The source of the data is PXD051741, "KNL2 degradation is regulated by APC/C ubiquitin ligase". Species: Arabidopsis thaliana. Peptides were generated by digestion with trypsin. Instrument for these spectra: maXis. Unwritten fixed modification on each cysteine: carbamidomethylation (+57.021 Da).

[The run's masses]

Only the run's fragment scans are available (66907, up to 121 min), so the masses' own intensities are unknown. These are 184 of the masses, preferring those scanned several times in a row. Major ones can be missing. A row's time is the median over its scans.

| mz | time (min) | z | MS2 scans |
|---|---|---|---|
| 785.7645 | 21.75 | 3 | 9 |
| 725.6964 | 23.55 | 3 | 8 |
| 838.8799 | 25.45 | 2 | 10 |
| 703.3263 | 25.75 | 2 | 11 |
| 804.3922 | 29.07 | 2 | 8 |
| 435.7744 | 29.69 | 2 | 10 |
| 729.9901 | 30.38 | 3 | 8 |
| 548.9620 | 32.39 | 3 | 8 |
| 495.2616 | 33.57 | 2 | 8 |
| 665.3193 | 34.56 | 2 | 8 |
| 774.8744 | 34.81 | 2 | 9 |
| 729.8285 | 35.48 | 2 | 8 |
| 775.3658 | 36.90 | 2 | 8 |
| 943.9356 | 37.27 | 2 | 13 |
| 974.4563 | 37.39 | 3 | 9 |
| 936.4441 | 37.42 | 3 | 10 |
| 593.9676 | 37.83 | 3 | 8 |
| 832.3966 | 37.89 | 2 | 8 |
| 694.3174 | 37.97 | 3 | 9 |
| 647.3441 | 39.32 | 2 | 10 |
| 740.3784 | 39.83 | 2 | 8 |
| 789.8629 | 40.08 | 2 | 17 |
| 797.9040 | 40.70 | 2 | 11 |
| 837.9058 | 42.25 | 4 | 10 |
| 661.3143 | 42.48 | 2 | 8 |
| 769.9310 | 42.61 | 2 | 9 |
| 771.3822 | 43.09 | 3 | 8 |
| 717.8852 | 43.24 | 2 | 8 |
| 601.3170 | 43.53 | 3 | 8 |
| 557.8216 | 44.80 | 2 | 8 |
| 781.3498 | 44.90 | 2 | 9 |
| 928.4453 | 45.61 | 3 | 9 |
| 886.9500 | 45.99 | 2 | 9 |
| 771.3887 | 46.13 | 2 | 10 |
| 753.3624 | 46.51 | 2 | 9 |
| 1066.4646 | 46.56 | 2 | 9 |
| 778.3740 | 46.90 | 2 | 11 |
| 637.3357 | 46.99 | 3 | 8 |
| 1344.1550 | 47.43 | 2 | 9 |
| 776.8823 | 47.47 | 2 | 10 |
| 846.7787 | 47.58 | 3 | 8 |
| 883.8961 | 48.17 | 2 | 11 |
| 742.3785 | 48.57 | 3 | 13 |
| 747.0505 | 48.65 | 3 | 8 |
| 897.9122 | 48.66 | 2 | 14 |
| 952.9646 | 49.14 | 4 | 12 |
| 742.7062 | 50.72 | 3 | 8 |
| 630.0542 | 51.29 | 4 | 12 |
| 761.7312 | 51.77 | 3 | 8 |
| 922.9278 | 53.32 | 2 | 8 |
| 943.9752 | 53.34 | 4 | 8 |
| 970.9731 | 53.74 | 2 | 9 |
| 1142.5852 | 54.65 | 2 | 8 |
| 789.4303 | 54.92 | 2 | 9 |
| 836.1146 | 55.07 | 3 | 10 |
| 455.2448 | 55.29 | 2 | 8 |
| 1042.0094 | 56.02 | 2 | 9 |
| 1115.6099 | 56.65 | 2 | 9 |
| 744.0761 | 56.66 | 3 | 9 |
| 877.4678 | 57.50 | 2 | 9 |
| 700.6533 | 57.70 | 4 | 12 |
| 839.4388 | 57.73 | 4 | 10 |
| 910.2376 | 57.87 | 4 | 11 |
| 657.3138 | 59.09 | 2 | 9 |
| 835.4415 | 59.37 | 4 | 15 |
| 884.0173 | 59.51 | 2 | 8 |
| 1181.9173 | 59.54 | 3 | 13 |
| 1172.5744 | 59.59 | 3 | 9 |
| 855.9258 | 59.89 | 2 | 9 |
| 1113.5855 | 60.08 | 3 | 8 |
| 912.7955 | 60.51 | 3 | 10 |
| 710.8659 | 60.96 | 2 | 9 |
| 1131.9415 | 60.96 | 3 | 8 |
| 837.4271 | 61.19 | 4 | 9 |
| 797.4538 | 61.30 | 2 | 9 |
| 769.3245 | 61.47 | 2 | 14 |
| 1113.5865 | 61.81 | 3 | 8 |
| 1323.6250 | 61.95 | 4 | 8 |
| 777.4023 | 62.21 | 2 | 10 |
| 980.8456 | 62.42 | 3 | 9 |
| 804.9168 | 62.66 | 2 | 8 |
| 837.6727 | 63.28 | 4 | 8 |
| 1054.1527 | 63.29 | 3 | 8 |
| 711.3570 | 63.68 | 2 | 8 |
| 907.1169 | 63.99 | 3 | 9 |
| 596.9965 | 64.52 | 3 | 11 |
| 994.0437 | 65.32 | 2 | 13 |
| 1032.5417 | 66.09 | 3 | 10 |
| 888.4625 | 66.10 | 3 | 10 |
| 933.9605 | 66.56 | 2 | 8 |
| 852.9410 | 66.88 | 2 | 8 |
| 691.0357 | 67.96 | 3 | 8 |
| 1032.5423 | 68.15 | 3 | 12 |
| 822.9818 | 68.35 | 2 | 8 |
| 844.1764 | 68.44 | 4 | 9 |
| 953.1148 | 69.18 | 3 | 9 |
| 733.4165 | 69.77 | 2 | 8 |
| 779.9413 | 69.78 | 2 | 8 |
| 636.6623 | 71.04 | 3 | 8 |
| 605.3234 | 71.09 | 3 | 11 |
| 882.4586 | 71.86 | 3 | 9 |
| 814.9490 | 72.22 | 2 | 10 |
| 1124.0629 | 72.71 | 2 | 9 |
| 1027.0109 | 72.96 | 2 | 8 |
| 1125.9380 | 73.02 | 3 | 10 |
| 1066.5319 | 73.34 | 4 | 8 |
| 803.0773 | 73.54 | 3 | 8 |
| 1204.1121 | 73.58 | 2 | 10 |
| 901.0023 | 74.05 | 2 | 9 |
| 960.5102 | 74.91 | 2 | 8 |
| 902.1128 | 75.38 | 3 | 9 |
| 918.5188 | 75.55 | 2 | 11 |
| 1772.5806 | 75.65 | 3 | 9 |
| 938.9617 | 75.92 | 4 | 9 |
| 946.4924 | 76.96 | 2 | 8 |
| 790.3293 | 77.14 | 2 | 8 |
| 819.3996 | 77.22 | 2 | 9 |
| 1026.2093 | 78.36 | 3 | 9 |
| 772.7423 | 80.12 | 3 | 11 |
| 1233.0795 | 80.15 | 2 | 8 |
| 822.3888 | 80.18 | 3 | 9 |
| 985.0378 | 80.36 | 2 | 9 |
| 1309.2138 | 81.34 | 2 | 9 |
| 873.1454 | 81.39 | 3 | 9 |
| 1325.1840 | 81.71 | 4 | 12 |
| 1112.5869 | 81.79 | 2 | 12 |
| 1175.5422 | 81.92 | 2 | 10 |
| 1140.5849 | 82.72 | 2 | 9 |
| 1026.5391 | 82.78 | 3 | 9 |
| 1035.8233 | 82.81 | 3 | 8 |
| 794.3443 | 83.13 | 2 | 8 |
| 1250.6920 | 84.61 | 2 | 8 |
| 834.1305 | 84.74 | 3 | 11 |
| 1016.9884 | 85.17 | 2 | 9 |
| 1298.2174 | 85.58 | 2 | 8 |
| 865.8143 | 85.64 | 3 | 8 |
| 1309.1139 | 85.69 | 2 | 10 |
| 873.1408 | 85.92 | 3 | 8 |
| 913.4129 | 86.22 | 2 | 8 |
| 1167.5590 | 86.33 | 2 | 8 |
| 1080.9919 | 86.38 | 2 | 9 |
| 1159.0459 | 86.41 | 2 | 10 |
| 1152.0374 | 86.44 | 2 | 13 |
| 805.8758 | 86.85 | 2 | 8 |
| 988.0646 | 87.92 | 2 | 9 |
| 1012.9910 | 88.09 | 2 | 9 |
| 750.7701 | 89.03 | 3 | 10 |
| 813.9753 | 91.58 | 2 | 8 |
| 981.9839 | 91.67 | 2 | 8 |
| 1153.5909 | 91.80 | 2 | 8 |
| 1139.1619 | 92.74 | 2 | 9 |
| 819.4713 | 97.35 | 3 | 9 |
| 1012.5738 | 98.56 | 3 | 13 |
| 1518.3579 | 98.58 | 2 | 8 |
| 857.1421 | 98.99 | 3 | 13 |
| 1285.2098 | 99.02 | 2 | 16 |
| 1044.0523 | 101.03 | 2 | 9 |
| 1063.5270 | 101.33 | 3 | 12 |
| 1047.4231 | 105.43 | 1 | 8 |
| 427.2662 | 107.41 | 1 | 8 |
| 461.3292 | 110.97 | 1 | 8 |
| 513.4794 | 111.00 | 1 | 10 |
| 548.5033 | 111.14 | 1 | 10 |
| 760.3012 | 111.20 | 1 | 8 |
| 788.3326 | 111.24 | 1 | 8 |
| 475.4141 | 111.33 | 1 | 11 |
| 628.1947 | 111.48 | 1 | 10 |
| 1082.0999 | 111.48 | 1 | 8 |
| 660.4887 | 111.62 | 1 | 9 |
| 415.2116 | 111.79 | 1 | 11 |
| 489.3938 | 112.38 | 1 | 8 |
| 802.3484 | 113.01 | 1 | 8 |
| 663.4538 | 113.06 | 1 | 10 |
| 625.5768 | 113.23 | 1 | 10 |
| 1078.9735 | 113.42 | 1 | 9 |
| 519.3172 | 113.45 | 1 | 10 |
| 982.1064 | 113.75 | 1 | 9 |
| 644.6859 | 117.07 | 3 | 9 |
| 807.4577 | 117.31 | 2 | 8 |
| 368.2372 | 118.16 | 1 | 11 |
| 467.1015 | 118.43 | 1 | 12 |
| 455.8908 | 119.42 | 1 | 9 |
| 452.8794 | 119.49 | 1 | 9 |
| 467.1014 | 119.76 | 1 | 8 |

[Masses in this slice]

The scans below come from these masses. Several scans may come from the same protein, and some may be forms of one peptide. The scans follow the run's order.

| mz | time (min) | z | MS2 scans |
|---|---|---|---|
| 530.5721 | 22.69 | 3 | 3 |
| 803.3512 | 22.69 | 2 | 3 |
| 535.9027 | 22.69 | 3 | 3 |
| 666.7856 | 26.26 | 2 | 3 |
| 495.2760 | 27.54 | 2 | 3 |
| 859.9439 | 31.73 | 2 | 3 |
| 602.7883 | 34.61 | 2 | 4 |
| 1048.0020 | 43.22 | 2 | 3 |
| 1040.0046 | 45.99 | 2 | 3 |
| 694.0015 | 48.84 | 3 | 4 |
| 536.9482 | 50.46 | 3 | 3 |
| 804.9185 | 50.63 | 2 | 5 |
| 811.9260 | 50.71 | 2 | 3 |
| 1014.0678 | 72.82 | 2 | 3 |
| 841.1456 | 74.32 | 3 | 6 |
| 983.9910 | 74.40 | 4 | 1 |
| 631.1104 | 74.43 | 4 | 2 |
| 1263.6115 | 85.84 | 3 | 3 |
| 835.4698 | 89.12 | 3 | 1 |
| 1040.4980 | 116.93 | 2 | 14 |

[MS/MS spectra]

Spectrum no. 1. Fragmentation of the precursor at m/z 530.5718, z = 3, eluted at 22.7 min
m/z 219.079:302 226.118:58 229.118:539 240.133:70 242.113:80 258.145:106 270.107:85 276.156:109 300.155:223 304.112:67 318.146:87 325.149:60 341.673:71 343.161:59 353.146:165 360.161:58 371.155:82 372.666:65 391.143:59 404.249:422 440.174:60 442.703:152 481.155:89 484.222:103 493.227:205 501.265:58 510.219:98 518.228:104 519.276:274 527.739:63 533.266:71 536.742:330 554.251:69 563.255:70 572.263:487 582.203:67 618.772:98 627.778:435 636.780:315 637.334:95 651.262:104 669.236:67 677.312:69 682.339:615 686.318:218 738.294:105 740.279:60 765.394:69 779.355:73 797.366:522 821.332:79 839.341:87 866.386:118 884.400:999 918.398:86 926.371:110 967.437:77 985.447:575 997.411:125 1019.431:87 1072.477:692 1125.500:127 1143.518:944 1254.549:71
Annotation:
* 276.156 = y2
* 404.249 = y3
* 519.276 = y4
* 682.339 = y5
* 341.673 = y5^2
* 797.366 = y6
* 884.400 = y7
* 442.703 = y7^2
* 985.447 = y8
* 493.227 = y8^2
* 1072.477 = y9
* 536.742 = y9^2
* 1143.518 = y10
* 572.263 = y10^2
* 636.780 = y11^2
* 686.318 = y12^2
* 219.079 = b2
* 318.146 = b3
* 518.228 = b5
* 258.145 = y2-H2O
* 501.265 = y4-H2O
* 779.355 = y6-H2O
* 866.386 = y7-H2O
* 967.437 = y8-H2O
* 484.222 = y8-H2O^2
* 527.739 = y9-H2O^2
* 1125.500 = y10-H2O
* 563.255 = y10-H2O^2
* 1254.549 = y11-H2O
* 627.778 = y11-H2O^2
* 677.312 = y12-H2O^2
* 229.118 = int(VE)
* 300.155 = int(VEA)
* 304.112 = int(TSD)
* 360.161 = int(MVE)
* 391.143 = int(STSD)
* 481.155 = int(SDYD)
Likeliest peptide: SMVEASTSDYDKEK
Estimated probability: 99%

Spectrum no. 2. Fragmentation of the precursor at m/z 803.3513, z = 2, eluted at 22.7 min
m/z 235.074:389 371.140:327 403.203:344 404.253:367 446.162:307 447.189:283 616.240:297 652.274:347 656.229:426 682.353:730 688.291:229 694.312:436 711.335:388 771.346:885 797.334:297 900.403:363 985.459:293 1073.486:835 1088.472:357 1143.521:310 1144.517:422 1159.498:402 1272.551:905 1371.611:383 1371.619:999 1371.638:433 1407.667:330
Relative to scan 1, this peptide measures about 15.99 Da heavier. Shared peaks include that scan's y3, y5, y8 and y10. Shifted by that mass: that scan's b2 to 235.074.
Annotation:
* 404.253 = y3
* 682.353 = y5
* 985.459 = y8
* 1143.521 = y10
* 1272.551 = y11
* 1371.619 = y12
* 235.074 = b2
* 447.189 = int(M(ox)VEA)
* 1144.517 = y10+i
Likeliest peptide: SM(ox)VEASTSDYDKEK
Estimated probability: 90%

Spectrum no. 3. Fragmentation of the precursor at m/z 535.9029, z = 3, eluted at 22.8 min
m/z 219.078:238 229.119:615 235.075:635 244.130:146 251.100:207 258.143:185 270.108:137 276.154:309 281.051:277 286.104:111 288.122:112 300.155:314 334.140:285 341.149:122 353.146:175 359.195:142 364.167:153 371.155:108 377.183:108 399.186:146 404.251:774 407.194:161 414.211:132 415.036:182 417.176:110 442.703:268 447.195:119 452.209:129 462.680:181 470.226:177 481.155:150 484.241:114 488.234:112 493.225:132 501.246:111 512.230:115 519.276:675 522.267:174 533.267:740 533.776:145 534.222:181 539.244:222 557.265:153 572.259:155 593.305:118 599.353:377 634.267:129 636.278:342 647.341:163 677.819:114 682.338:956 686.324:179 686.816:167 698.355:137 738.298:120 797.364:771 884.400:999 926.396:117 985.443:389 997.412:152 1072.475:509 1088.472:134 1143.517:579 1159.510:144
Same neutral mass as scan 2, at another charge and at about the same time. The peaks in common include that scan's b2, y3, y5, y8 and y10.
Annotation:
* 276.154 = y2
* 404.251 = y3
* 519.276 = y4
* 682.338 = y5
* 797.364 = y6
* 399.186 = y6^2
* 884.400 = y7
* 442.703 = y7^2
* 985.443 = y8
* 493.225 = y8^2
* 1072.475 = y9
* 1143.517 = y10
* 572.259 = y10^2
* 235.075 = b2
* 334.140 = b3
* 534.222 = b5
* 258.143 = y2-H2O
* 470.226 = b5-CH4SO
* 229.119 = int(VE)
* 244.130 = int(DK)
* 300.155 = int(VEA)
* 407.194 = int(YDK)
* 481.155 = int(SDYD)
Likeliest peptide: SM(ox)VEASTSDYDKEK
Estimated probability: 99%

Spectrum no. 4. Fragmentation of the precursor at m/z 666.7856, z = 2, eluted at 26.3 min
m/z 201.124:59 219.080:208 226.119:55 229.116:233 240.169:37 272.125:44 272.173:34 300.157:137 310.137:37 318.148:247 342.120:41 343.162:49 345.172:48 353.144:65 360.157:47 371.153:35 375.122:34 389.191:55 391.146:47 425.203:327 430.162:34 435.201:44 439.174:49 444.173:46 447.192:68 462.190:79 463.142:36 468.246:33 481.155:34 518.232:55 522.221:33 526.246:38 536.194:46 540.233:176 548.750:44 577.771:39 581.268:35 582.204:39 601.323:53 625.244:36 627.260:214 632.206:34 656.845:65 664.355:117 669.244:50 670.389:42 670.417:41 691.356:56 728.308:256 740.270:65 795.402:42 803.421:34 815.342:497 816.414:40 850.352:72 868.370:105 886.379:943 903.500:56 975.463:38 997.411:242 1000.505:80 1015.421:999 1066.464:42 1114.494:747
Compared with scan 1, the neutral mass is about 257.14 Da lighter. Shared peaks include scan 1's b2, b3 and b5. Moved by the same mass: that scan's y5 to 425.203 (y3 here), y6 to 540.233 (y4 here), y7 to 627.260 (y5 here), y8 to 728.308 (y6 here), y9 to 815.342 (y7 here).
Annotation:
* 425.203 = y3
* 540.233 = y4
* 627.260 = y5
* 728.308 = y6
* 815.342 = y7
* 886.379 = y8
* 1015.421 = y9
* 1114.494 = y10
* 219.080 = b2
* 318.148 = b3
* 447.192 = b4
* 518.232 = b5
* 522.221 = y4-H2O
* 868.370 = y8-H2O
* 997.411 = y9-H2O
* 201.124 = int(VE-CO)
* 229.116 = int(VE)
* 300.157 = int(VEA)
* 360.157 = int(MVE)
* 391.146 = int(STSD)
* 481.155 = int(SDYD)
Likeliest peptide: SMVEASTSDYDK
Estimated probability: 99%

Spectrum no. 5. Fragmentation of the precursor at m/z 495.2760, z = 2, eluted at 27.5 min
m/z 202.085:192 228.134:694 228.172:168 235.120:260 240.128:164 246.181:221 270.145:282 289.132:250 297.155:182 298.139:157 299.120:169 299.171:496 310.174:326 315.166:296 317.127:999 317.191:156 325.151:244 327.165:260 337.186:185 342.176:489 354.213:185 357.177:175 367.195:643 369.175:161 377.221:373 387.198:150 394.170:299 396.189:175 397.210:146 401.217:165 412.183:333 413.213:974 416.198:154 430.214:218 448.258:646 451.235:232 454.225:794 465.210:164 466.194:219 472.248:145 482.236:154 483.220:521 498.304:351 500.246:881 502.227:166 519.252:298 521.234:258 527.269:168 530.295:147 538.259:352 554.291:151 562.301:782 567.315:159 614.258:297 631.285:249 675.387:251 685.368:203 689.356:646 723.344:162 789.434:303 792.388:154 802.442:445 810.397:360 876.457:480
Annotation:
* 246.181 = y2
* 377.221 = y3
* 448.258 = y4
* 562.301 = y5
* 675.387 = y6
* 789.434 = y7
* 876.457 = y8
* 315.166 = b3
* 228.172 = y2-H2O
* 297.155 = b3-H2O
* 298.139 = b3-NH3
Likeliest peptide: ISNINAMVK
Estimated probability: 99%

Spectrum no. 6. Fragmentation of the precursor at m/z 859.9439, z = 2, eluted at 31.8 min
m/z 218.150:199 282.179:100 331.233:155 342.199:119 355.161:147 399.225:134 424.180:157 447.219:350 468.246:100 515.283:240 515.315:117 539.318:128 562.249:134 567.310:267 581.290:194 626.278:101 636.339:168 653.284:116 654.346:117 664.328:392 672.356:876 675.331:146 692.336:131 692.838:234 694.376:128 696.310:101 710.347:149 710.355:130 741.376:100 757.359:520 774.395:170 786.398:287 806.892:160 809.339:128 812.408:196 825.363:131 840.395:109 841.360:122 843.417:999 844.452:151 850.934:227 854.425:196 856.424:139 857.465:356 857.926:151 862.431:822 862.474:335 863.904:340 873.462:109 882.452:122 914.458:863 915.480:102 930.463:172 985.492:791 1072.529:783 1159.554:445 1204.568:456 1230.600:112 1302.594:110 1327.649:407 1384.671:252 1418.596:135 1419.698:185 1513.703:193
Annotation:
* 447.219 = y5
* 562.249 = y6
* 675.331 = y7
* 774.395 = y8
* 873.462 = y9
* 1204.568 = y12
* 1419.698 = y14
* 710.355 = y14^2
* 515.315 = b5
* 757.359 = y8-NH3
* 856.424 = y9-NH3
* 1072.529 = y11-NH3
* 282.179 = b3-H2O
* 850.934 = precursor-H2O^2
Likeliest peptide: VTVSKDDTVVLDGAGDK
Estimated probability: 90%

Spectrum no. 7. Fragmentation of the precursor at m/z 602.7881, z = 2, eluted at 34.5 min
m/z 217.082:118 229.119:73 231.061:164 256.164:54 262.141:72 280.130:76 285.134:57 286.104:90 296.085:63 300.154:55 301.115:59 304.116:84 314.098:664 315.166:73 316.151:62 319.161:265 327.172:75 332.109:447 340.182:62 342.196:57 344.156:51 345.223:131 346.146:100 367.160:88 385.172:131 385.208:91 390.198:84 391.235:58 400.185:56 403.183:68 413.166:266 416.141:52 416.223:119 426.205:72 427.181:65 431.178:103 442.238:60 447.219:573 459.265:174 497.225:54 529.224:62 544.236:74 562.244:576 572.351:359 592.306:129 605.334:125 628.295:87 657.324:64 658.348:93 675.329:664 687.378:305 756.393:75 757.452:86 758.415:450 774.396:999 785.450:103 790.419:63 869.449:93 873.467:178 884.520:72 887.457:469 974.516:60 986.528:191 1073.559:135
Compared with scan 6, the neutral mass is about 514.31 Da lighter. The peaks in common include scan 6's y5, y6, y7, y8 and y9.
Annotation:
* 262.141 = y2
* 319.161 = y3
* 390.198 = y4
* 447.219 = y5
* 562.244 = y6
* 675.329 = y7
* 774.396 = y8
* 873.467 = y9
* 974.516 = y10
* 231.061 = b2
* 332.109 = b3
* 431.178 = b4
* 544.236 = y6-H2O
* 657.324 = y7-H2O
* 756.393 = y8-H2O
* 314.098 = b3-H2O
* 413.166 = b4-H2O
* 304.116 = a3
* 403.183 = a4
* 217.082 = int(DT)
* 229.119 = int(LD)
* 301.115 = int(DGAG)
* 316.151 = int(DTV)
* 385.208 = int(VLDG)
Likeliest peptide: DDTVVLDGAGDK
Estimated probability: 99%

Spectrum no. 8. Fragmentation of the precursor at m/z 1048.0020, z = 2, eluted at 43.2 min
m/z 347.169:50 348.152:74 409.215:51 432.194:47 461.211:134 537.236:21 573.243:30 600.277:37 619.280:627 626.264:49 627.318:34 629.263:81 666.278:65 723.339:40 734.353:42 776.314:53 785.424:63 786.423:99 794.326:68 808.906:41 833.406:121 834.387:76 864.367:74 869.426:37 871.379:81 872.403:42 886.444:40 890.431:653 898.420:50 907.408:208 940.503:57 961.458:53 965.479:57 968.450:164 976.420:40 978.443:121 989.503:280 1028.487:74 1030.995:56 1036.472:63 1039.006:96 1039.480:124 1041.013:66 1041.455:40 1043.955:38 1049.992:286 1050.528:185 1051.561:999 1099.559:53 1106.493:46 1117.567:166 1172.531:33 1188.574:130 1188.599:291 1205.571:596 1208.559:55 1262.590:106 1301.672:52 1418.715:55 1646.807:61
Annotation:
* 347.169 = y3
* 461.211 = y4
* 619.280 = y6
* 833.406 = y8
* 890.431 = y9
* 989.503 = y10
* 1117.567 = y11
* 1188.599 = y12
* 1301.672 = y13
* 1646.807 = y16
* 348.152 = b3
* 794.326 = b7
* 907.408 = b8
* 978.443 = b9
* 1106.493 = b10
* 1205.571 = b11
* 1262.590 = b12
* 1099.559 = y11-H2O
* 965.479 = y19-H2O^2
* 776.314 = b7-H2O
* 1039.006 = precursor-H2O^2
* 1039.480 = precursor-NH3^2
Likeliest peptide: M(ox)ISTSEEIAQVGTISANGDR
Estimated probability: 99%

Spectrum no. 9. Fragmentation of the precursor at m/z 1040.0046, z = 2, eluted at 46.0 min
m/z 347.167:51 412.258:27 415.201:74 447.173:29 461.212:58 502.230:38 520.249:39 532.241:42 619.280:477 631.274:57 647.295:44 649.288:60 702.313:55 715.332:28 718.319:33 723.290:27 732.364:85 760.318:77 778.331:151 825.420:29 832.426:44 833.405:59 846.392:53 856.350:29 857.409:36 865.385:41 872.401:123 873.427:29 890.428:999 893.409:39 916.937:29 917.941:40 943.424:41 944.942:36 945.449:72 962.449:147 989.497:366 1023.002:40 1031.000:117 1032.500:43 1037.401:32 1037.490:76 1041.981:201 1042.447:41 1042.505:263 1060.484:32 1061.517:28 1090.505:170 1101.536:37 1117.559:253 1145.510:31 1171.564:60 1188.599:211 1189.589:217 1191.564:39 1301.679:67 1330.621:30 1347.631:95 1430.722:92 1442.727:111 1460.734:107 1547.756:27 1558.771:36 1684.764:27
Compared with scan 8, the neutral mass is about 15.99 Da lighter. Recurring here: scan 8's y4, y6, y8, y9, y10, y11, y12 and y13. Moved by the same mass: that scan's b7 to 778.331, b9 to 962.449, b10 to 1090.505, b11 to 1189.589.
Annotation:
* 347.167 = y3
* 461.212 = y4
* 532.241 = y5
* 619.280 = y6
* 732.364 = y7
* 833.405 = y8
* 890.428 = y9
* 989.497 = y10
* 1117.559 = y11
* 1188.599 = y12
* 1301.679 = y13
* 1430.722 = y14
* 917.941 = y18^2
* 520.249 = b5
* 649.288 = b6
* 778.331 = b7
* 962.449 = b9
* 1090.505 = b10
* 1189.589 = b11
* 1347.631 = b13
* 1460.734 = b14
* 1547.756 = b15
* 715.332 = y7-NH3
* 415.201 = b4-H2O
* 502.230 = b5-H2O
* 631.274 = b6-H2O
* 760.318 = b7-H2O
* 1171.564 = b11-H2O
* 1330.621 = b13-NH3
* 1442.727 = b14-H2O
* 1031.000 = precursor-H2O^2
* 412.258 = int(IAQV)
* 447.173 = int(TSEE)
Likeliest peptide: MISTSEEIAQVGTISANGDR
Estimated probability: 99%

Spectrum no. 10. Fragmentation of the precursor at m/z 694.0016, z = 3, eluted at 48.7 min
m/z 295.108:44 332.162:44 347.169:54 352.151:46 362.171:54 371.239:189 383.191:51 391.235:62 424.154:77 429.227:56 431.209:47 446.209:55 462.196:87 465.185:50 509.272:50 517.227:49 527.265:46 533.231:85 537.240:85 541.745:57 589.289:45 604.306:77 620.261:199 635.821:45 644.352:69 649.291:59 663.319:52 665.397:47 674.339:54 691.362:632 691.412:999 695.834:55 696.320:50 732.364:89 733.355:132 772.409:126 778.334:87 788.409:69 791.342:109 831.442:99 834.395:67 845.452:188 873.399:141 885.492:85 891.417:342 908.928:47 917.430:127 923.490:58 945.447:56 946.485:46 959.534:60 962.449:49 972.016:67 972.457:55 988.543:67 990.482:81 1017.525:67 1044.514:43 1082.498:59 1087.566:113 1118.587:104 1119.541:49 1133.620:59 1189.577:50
Relative to scan 9, this peptide measures about 0.99 Da heavier. Recurring here: that scan's b6, b7, b9, b11 and y3. Shifted by that mass: that scan's y4 to 462.196, y5 to 533.231, y6 to 620.261, y7 to 733.355, y8 to 834.395.
Annotation:
* 347.169 = y3
* 462.196 = y4
* 533.231 = y5
* 620.261 = y6
* 733.355 = y7
* 834.395 = y8
* 446.209 = y9^2
* 990.482 = y10
* 332.162 = b3
* 649.291 = b6
* 778.334 = b7
* 891.417 = b8
* 962.449 = b9
* 1189.577 = b11
* 972.457 = y10-H2O
* 873.399 = b8-H2O
Likeliest peptide: MISTSEEIAQVGTISAN(deam)GDR
Estimated probability: 98%

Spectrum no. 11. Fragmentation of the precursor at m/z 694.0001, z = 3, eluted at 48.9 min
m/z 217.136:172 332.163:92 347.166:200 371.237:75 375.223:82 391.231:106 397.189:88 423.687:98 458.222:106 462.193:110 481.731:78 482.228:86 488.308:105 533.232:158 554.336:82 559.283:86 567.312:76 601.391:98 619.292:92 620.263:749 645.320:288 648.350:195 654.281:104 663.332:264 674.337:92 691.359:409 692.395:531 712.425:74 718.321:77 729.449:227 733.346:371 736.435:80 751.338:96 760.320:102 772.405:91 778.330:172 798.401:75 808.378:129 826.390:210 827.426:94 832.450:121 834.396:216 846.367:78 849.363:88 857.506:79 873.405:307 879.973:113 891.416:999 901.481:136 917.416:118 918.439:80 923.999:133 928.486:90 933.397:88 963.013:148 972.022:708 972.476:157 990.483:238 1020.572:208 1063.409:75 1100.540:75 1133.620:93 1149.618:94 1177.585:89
The same precursor as scan 10 and at about the same time. Recurring here: scan 10's b8, y3, y4, y5, y6, y7, y8 and y10.
Annotation:
* 347.166 = y3
* 462.193 = y4
* 533.232 = y5
* 620.263 = y6
* 733.346 = y7
* 834.396 = y8
* 990.483 = y10
* 918.439 = y18^2
* 332.163 = b3
* 778.330 = b7
* 891.416 = b8
* 972.476 = y10-H2O
* 1100.540 = y11-H2O
* 760.320 = b7-H2O
* 873.405 = b8-H2O
* 217.136 = a2
Likeliest peptide: MISTSEEIAQVGTISAN(deam)GDR
Estimated probability: 99%

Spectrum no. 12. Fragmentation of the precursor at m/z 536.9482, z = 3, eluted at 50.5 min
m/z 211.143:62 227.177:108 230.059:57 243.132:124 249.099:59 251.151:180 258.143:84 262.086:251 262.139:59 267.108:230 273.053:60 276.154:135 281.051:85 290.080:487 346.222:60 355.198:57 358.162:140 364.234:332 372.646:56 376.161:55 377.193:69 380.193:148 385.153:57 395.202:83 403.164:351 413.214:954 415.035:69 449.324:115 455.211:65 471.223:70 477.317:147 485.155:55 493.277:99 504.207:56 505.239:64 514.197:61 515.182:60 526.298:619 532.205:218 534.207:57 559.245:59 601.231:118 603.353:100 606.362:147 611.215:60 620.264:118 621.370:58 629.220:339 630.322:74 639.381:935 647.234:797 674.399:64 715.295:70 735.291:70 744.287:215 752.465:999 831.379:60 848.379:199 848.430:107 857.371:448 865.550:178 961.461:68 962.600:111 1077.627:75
Annotation:
* 276.154 = y2
* 413.214 = y3
* 526.298 = y4
* 639.381 = y5
* 752.465 = y6
* 865.550 = y7
* 962.600 = y8
* 1077.627 = y9
* 290.080 = b2
* 403.164 = b3
* 532.205 = b4
* 647.234 = b5
* 744.287 = b6
* 857.371 = b7
* 258.143 = y2-H2O
* 395.202 = y3-H2O
* 621.370 = y5-H2O
* 385.153 = b3-H2O
* 514.197 = b4-H2O
* 629.220 = b5-H2O
* 262.086 = a2
* 211.143 = int(PL)
* 243.132 = int(EL)
* 249.099 = int(HE-H2O)
* 251.151 = int(IH)
* 267.108 = int(HE)
* 358.162 = int(LED)
* 364.234 = int(LIH)
* 380.193 = int(IHE)
* 455.211 = int(LEDP)
* 477.317 = int(ILIH)
* 493.277 = int(LIHE)
Likeliest peptide: CELEDPLILIHEK
Estimated probability: 99%

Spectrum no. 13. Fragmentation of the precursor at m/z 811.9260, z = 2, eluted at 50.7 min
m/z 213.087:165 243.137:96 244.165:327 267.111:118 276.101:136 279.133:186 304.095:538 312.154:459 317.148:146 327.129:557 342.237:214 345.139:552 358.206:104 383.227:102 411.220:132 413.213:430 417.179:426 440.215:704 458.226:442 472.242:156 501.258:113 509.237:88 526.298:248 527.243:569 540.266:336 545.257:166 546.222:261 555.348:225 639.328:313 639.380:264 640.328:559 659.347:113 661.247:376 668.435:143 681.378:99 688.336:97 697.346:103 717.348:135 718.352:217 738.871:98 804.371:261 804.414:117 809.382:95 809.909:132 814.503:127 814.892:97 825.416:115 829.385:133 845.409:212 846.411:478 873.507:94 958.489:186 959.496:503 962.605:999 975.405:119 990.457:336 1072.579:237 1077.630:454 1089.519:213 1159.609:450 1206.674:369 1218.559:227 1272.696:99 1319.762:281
Against scan 12, this peptide measures about 14.01 Da heavier. Shared peaks include that scan's y3, y4, y5, y8 and y9. Shifted by that mass: scan 12's b2 to 304.095, b3 to 417.179, b4 to 546.222, b5 to 661.247.
Annotation:
* 413.213 = y3
* 526.298 = y4
* 639.380 = y5
* 962.605 = y8
* 1077.630 = y9
* 1206.674 = y10
* 1319.762 = y11
* 304.095 = b2
* 417.179 = b3
* 546.222 = b4
* 661.247 = b5
* 738.871 = b12^2
* 276.101 = a2
Likeliest peptide: CE(me)LEDPLILIHEK
Estimated probability: 90%

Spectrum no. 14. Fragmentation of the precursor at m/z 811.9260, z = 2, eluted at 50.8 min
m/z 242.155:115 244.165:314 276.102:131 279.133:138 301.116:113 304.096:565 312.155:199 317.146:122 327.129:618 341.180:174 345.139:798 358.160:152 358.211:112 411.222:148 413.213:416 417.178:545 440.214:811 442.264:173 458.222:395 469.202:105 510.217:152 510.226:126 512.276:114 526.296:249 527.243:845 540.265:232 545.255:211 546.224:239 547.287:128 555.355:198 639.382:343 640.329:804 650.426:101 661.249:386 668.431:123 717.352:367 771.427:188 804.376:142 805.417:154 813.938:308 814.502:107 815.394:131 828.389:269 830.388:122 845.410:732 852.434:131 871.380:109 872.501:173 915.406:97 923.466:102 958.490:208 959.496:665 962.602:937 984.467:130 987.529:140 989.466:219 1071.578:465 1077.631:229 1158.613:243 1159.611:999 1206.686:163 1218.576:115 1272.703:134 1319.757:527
The same precursor as scan 13 and at about the same time. Recurring here: scan 13's b4, b5, y3, y4, y5, y8, y9 and y11.
Annotation:
* 413.213 = y3
* 526.296 = y4
* 639.382 = y5
* 962.602 = y8
* 1077.631 = y9
* 1319.757 = y11
* 304.096 = b2
* 417.178 = b3
* 546.224 = b4
* 661.249 = b5
* 871.380 = b7
* 984.467 = b8
* 276.102 = a2
* 358.160 = int(LED)
Likeliest peptide: CE(me)LEDPLILIHEK
Estimated probability: 90%

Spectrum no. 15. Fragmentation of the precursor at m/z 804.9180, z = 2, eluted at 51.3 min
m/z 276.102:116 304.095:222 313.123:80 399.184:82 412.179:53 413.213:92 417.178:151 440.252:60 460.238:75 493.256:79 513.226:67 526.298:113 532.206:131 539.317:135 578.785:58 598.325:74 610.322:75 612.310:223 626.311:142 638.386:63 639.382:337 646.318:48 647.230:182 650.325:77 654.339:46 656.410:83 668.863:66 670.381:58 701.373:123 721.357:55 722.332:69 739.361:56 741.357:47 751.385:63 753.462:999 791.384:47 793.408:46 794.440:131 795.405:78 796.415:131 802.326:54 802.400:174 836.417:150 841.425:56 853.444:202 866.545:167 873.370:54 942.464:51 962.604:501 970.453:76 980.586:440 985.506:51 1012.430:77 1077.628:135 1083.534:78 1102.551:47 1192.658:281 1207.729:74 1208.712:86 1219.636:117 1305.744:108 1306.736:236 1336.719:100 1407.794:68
Same neutral mass as scan 12, in a different charge state. Recurring here: scan 12's b4, b5, y3, y4, y5, y8 and y9.
Annotation:
* 413.213 = y3
* 526.298 = y4
* 639.382 = y5
* 962.604 = y8
* 1077.628 = y9
* 539.317 = y9^2
* 532.206 = b4
* 647.230 = b5
* 970.453 = b8
* 1083.534 = b9
* 942.464 = a8
Likeliest peptide: CELEDPLILIHEK
Estimated probability: 90%

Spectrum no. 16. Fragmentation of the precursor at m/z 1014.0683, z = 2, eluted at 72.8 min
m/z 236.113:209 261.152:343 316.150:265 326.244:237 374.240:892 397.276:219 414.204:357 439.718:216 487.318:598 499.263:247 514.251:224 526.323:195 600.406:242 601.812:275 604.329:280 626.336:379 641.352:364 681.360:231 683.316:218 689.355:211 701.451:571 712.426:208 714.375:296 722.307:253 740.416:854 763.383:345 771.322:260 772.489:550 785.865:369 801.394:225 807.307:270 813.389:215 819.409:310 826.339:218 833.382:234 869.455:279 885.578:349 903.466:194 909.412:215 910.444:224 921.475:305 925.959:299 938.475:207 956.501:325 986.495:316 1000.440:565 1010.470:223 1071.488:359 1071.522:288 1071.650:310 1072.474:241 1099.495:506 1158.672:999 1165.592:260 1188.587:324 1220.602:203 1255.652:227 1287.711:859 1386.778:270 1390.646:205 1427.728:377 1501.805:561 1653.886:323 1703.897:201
Annotation:
* 261.152 = y2
* 374.240 = y3
* 487.318 = y4
* 600.406 = y5
* 701.451 = y6
* 772.489 = y7
* 885.578 = y8
* 1071.650 = y10
* 1158.672 = y11
* 1287.711 = y12
* 1386.778 = y13
* 1501.805 = y14
* 326.244 = b3
* 397.276 = b4
* 526.323 = b5
* 641.352 = b6
* 740.416 = b7
* 869.455 = b8
* 956.501 = b9
* 1071.522 = b10
* 1255.652 = b12
* 1427.728 = b14
* 1653.886 = b16
* 938.475 = b9-H2O
* 712.426 = a7
* 316.150 = int(VES)
Likeliest peptide: LIVAEDVESDALATLILNK
Estimated probability: 99%

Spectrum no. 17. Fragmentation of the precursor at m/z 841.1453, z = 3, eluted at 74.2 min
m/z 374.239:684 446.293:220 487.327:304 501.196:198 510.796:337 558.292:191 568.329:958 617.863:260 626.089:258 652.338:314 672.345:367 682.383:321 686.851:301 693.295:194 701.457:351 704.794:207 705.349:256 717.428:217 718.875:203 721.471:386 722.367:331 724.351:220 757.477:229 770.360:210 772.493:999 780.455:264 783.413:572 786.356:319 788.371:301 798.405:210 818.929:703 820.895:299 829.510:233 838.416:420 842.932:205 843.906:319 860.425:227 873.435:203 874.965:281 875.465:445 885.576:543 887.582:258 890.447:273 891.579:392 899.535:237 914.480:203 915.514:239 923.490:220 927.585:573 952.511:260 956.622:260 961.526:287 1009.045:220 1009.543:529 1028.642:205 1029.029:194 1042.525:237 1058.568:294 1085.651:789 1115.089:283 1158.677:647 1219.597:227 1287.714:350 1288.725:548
Compared with scan 16, this peptide measures about 494.29 Da heavier. The peaks in common include scan 16's y3, y4, y6, y7, y8, y11 and y12. Moved by the same mass: scan 16's b4 to 891.579 (b8 here).
Annotation:
* 374.239 = y3
* 487.327 = y4
* 701.457 = y6
* 772.493 = y7
* 885.576 = y8
* 956.622 = y9
* 1158.677 = y11
* 1287.714 = y12
* 721.471 = b6
* 891.579 = b8
* 446.293 = b8^2
* 568.329 = b10^2
* 617.863 = b11^2
* 682.383 = b12^2
* 783.413 = b14^2
* 818.929 = b15^2
* 875.465 = b16^2
* 961.526 = b18^2
* 842.932 = y16-NH3^2
* 952.511 = b18-H2O^2
* 1009.045 = b19-H2O^2
* 1009.543 = b19-NH3^2
* 1288.725 = y12+i
Likeliest peptide: QRPLLIVAEDVESDALATLILNK
Estimated probability: 99%

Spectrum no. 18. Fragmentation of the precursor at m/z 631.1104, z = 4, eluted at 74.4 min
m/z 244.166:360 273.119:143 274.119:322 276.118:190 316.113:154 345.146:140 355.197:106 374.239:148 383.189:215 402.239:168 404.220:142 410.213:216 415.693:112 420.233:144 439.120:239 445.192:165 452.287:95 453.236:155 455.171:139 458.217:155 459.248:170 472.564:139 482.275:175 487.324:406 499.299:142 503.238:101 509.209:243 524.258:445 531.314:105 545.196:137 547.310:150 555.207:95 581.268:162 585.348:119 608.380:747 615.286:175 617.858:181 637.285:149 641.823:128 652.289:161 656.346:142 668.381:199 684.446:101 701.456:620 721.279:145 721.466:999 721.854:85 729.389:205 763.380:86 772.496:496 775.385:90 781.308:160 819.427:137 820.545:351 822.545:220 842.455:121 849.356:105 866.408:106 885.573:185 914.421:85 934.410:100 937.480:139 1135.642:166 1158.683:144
Same neutral mass as scan 17, at another charge and at about the same time. Recurring here: scan 17's b6, b11^2, y3, y4, y6, y7, y8 and y11.
Annotation:
* 374.239 = y3
* 487.324 = y4
* 244.166 = y4^2
* 701.456 = y6
* 772.496 = y7
* 885.573 = y8
* 1158.683 = y11
* 608.380 = b5
* 721.466 = b6
* 820.545 = b7
* 1135.642 = b10
* 617.858 = b11^2
* 842.455 = y16-H2O^2
* 316.113 = int(AED)
Likeliest peptide: QRPLLIVAEDVESDALATLILNK
Estimated probability: 99%

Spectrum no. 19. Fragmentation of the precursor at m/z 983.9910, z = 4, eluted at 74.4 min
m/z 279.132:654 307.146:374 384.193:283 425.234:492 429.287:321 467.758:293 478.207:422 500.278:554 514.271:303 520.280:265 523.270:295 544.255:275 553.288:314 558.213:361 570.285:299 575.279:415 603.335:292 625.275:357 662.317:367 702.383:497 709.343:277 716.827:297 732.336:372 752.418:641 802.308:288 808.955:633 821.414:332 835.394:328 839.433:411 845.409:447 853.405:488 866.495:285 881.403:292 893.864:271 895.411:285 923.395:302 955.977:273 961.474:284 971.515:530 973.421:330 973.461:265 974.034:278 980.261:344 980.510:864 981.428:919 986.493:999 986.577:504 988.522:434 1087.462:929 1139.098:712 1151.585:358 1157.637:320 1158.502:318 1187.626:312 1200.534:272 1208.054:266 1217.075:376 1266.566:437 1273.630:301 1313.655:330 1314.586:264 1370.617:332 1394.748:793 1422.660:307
Annotation:
* 307.146 = y2
* 478.207 = y4
* 625.275 = y5
* 1087.462 = y9
* 1200.534 = y10
* 1314.586 = y11
* 467.758 = b9^2
* 603.335 = b12^2
* 752.418 = b15^2
* 808.955 = b16^2
* 988.522 = b19^2
* 1139.098 = b22^2
* 662.317 = b6-NH3
Likeliest peptide: KANLHDLAALTGAQVITEELGMNLDNIDLSM(ox)FGNCK
Estimated probability: 90%

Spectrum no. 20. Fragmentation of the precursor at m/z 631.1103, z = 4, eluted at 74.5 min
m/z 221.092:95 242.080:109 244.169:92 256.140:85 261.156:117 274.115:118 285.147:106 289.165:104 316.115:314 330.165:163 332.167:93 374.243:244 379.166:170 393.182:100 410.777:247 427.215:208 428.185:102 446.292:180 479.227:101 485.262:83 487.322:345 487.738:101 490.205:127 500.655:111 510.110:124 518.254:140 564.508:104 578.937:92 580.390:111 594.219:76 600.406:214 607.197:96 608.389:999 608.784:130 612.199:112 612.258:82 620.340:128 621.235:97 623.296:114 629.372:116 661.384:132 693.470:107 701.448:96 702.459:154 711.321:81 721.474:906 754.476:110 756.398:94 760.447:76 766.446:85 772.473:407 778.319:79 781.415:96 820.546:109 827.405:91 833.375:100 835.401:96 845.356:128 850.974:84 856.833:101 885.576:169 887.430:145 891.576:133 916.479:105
Same precursor as scan 18 and at about the same time. Shared peaks include that scan's b5, b6, b7, y3, y4, y4^2, y6 and y8.
Annotation:
* 261.156 = y2
* 374.243 = y3
* 487.322 = y4
* 244.169 = y4^2
* 600.406 = y5
* 701.448 = y6
* 885.576 = y8
* 608.389 = b5
* 721.474 = b6
* 820.546 = b7
* 410.777 = b7^2
* 891.576 = b8
* 446.292 = b8^2
* 754.476 = y7-H2O
* 580.390 = a5
* 316.115 = int(AED)
Likeliest peptide: QRPLLIVAEDVESDALATLILNK
Estimated probability: 90%

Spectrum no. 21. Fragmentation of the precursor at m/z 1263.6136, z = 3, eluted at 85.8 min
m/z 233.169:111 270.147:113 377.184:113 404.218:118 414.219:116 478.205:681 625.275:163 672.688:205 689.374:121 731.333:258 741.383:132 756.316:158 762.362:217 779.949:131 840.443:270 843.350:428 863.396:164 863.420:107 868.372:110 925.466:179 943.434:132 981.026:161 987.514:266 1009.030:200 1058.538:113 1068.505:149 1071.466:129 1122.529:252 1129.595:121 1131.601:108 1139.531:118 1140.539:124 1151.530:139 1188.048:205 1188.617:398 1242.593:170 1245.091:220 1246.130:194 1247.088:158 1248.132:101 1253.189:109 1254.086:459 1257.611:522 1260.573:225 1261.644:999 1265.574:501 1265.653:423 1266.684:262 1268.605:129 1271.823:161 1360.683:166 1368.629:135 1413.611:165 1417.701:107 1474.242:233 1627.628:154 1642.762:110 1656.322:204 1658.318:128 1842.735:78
Annotation:
* 478.205 = y4
* 625.275 = y5
* 756.316 = y6
* 843.350 = y7
* 1071.466 = y9
* 1413.611 = y12
* 981.026 = b19^2
* 1188.617 = b23^2
* 1246.130 = b24^2
* 1656.322 = b31^2
* 1131.601 = b12-NH3
* 1257.611 = precursor-H2O^3
Likeliest peptide: ANLHDLAALTGAQVITEELGMNLDNIDLSMFGNCK
Estimated probability: 60%
Could also be: something else, 40%

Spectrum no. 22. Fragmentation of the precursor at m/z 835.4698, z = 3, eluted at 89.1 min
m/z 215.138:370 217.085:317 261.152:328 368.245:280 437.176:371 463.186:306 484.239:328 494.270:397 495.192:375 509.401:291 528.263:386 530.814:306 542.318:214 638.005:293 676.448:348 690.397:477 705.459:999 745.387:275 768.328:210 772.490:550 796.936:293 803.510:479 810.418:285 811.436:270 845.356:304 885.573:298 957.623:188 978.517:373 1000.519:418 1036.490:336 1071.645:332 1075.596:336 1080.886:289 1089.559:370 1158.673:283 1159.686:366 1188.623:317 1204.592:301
Compared with scan 20, this peptide measures about 17.02 Da lighter. The peaks in common include that scan's y2 and y8. Shifted by that mass: that scan's b7 to 803.510.
Annotation:
* 261.152 = y2
* 772.490 = y7
* 885.573 = y8
* 1071.645 = y10
* 1158.673 = y11
* 803.510 = b7
* 810.418 = b15^2
* 1000.519 = b19-H2O^2
Likeliest peptide: (pyro)-QRPLLIVAEDVESDALATLILNK
Estimated probability: 90%

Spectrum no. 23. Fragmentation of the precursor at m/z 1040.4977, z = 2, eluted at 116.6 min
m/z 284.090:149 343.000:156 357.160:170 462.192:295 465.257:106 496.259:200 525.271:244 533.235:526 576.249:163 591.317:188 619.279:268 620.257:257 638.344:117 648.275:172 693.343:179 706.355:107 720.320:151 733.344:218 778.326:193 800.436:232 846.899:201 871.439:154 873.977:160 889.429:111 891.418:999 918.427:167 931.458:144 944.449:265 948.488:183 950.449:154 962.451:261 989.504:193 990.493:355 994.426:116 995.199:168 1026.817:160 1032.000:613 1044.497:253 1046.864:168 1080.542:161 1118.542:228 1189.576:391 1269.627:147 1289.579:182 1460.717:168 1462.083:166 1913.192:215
The same neutral mass as scan 10, in a different charge state, but 68 min later. Recurring here: that scan's b8, b9, b11, y4, y5, y6, y7 and y10.
Annotation:
* 462.192 = y4
* 533.235 = y5
* 620.257 = y6
* 733.344 = y7
* 990.493 = y10
* 1118.542 = y11
* 918.427 = y18^2
* 778.326 = b7
* 891.418 = b8
* 962.451 = b9
* 1189.576 = b11
* 1460.717 = b14
* 944.449 = b9-H2O
* 1032.000 = precursor-NH3^2
Likeliest peptide: MISTSEEIAQVGTISAN(deam)GDR
Estimated probability: 90%

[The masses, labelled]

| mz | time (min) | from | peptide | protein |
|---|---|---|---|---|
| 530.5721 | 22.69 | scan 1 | SMVEASTSDYDKEK | At2g33210 |
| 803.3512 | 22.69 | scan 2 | SM(ox)VEASTSDYDKEK | At2g33210 |
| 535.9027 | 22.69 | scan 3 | SM(ox)VEASTSDYDKEK | At2g33210 |
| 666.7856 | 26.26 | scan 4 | SMVEASTSDYDK | At2g33210 |
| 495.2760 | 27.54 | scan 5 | ISNINAMVK | At2g33210 |
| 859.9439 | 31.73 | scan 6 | VTVSKDDTVVLDGAGDK | At2g33210 |
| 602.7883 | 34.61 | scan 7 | DDTVVLDGAGDK | At2g33210 |
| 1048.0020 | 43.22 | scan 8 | M(ox)ISTSEEIAQVGTISANGDR | At2g33210 |
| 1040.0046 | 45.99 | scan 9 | MISTSEEIAQVGTISANGDR | At2g33210 |
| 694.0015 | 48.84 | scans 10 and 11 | MISTSEEIAQVGTISAN(deam)GDR | At2g33210 |
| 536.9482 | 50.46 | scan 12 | CELEDPLILIHEK | At2g33210 |
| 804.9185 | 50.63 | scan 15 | CELEDPLILIHEK | At2g33210 |
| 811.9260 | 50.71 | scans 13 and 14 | CE(me)LEDPLILIHEK | At2g33210 |
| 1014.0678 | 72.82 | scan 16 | LIVAEDVESDALATLILNK | At2g33210 |
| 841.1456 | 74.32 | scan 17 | QRPLLIVAEDVESDALATLILNK | At2g33210 |
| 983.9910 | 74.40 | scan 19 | KANLHDLAALTGAQVITEELGMNLDNIDLSM(ox)FGNCK | At2g33210 |
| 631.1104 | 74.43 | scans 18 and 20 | QRPLLIVAEDVESDALATLILNK | At2g33210 |
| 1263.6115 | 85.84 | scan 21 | ANLHDLAALTGAQVITEELGMNLDNIDLSMFGNCK (uncertain) | At2g33210, if the peptide is right |
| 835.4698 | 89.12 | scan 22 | (pyro)-QRPLLIVAEDVESDALATLILNK | At2g33210 |
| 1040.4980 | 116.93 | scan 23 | MISTSEEIAQVGTISAN(deam)GDR | At2g33210 |

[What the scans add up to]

- Scans 1, 2, 3, 4, 5, 6, 7, 8, 9, 10, 11, 12, 13, 14, 15, 16, 17, 18, 19, 20, 22 and 23: 10 peptides of Chaperonin CPN60-like 1, mitochondrial (At2g33210, Q8L7B5). These scans cover residues 168-187, 244-256, 258-266, 275-297, 317-352, 354-370 and 382-395 of its 585 residues. Scan 21 may belong here too.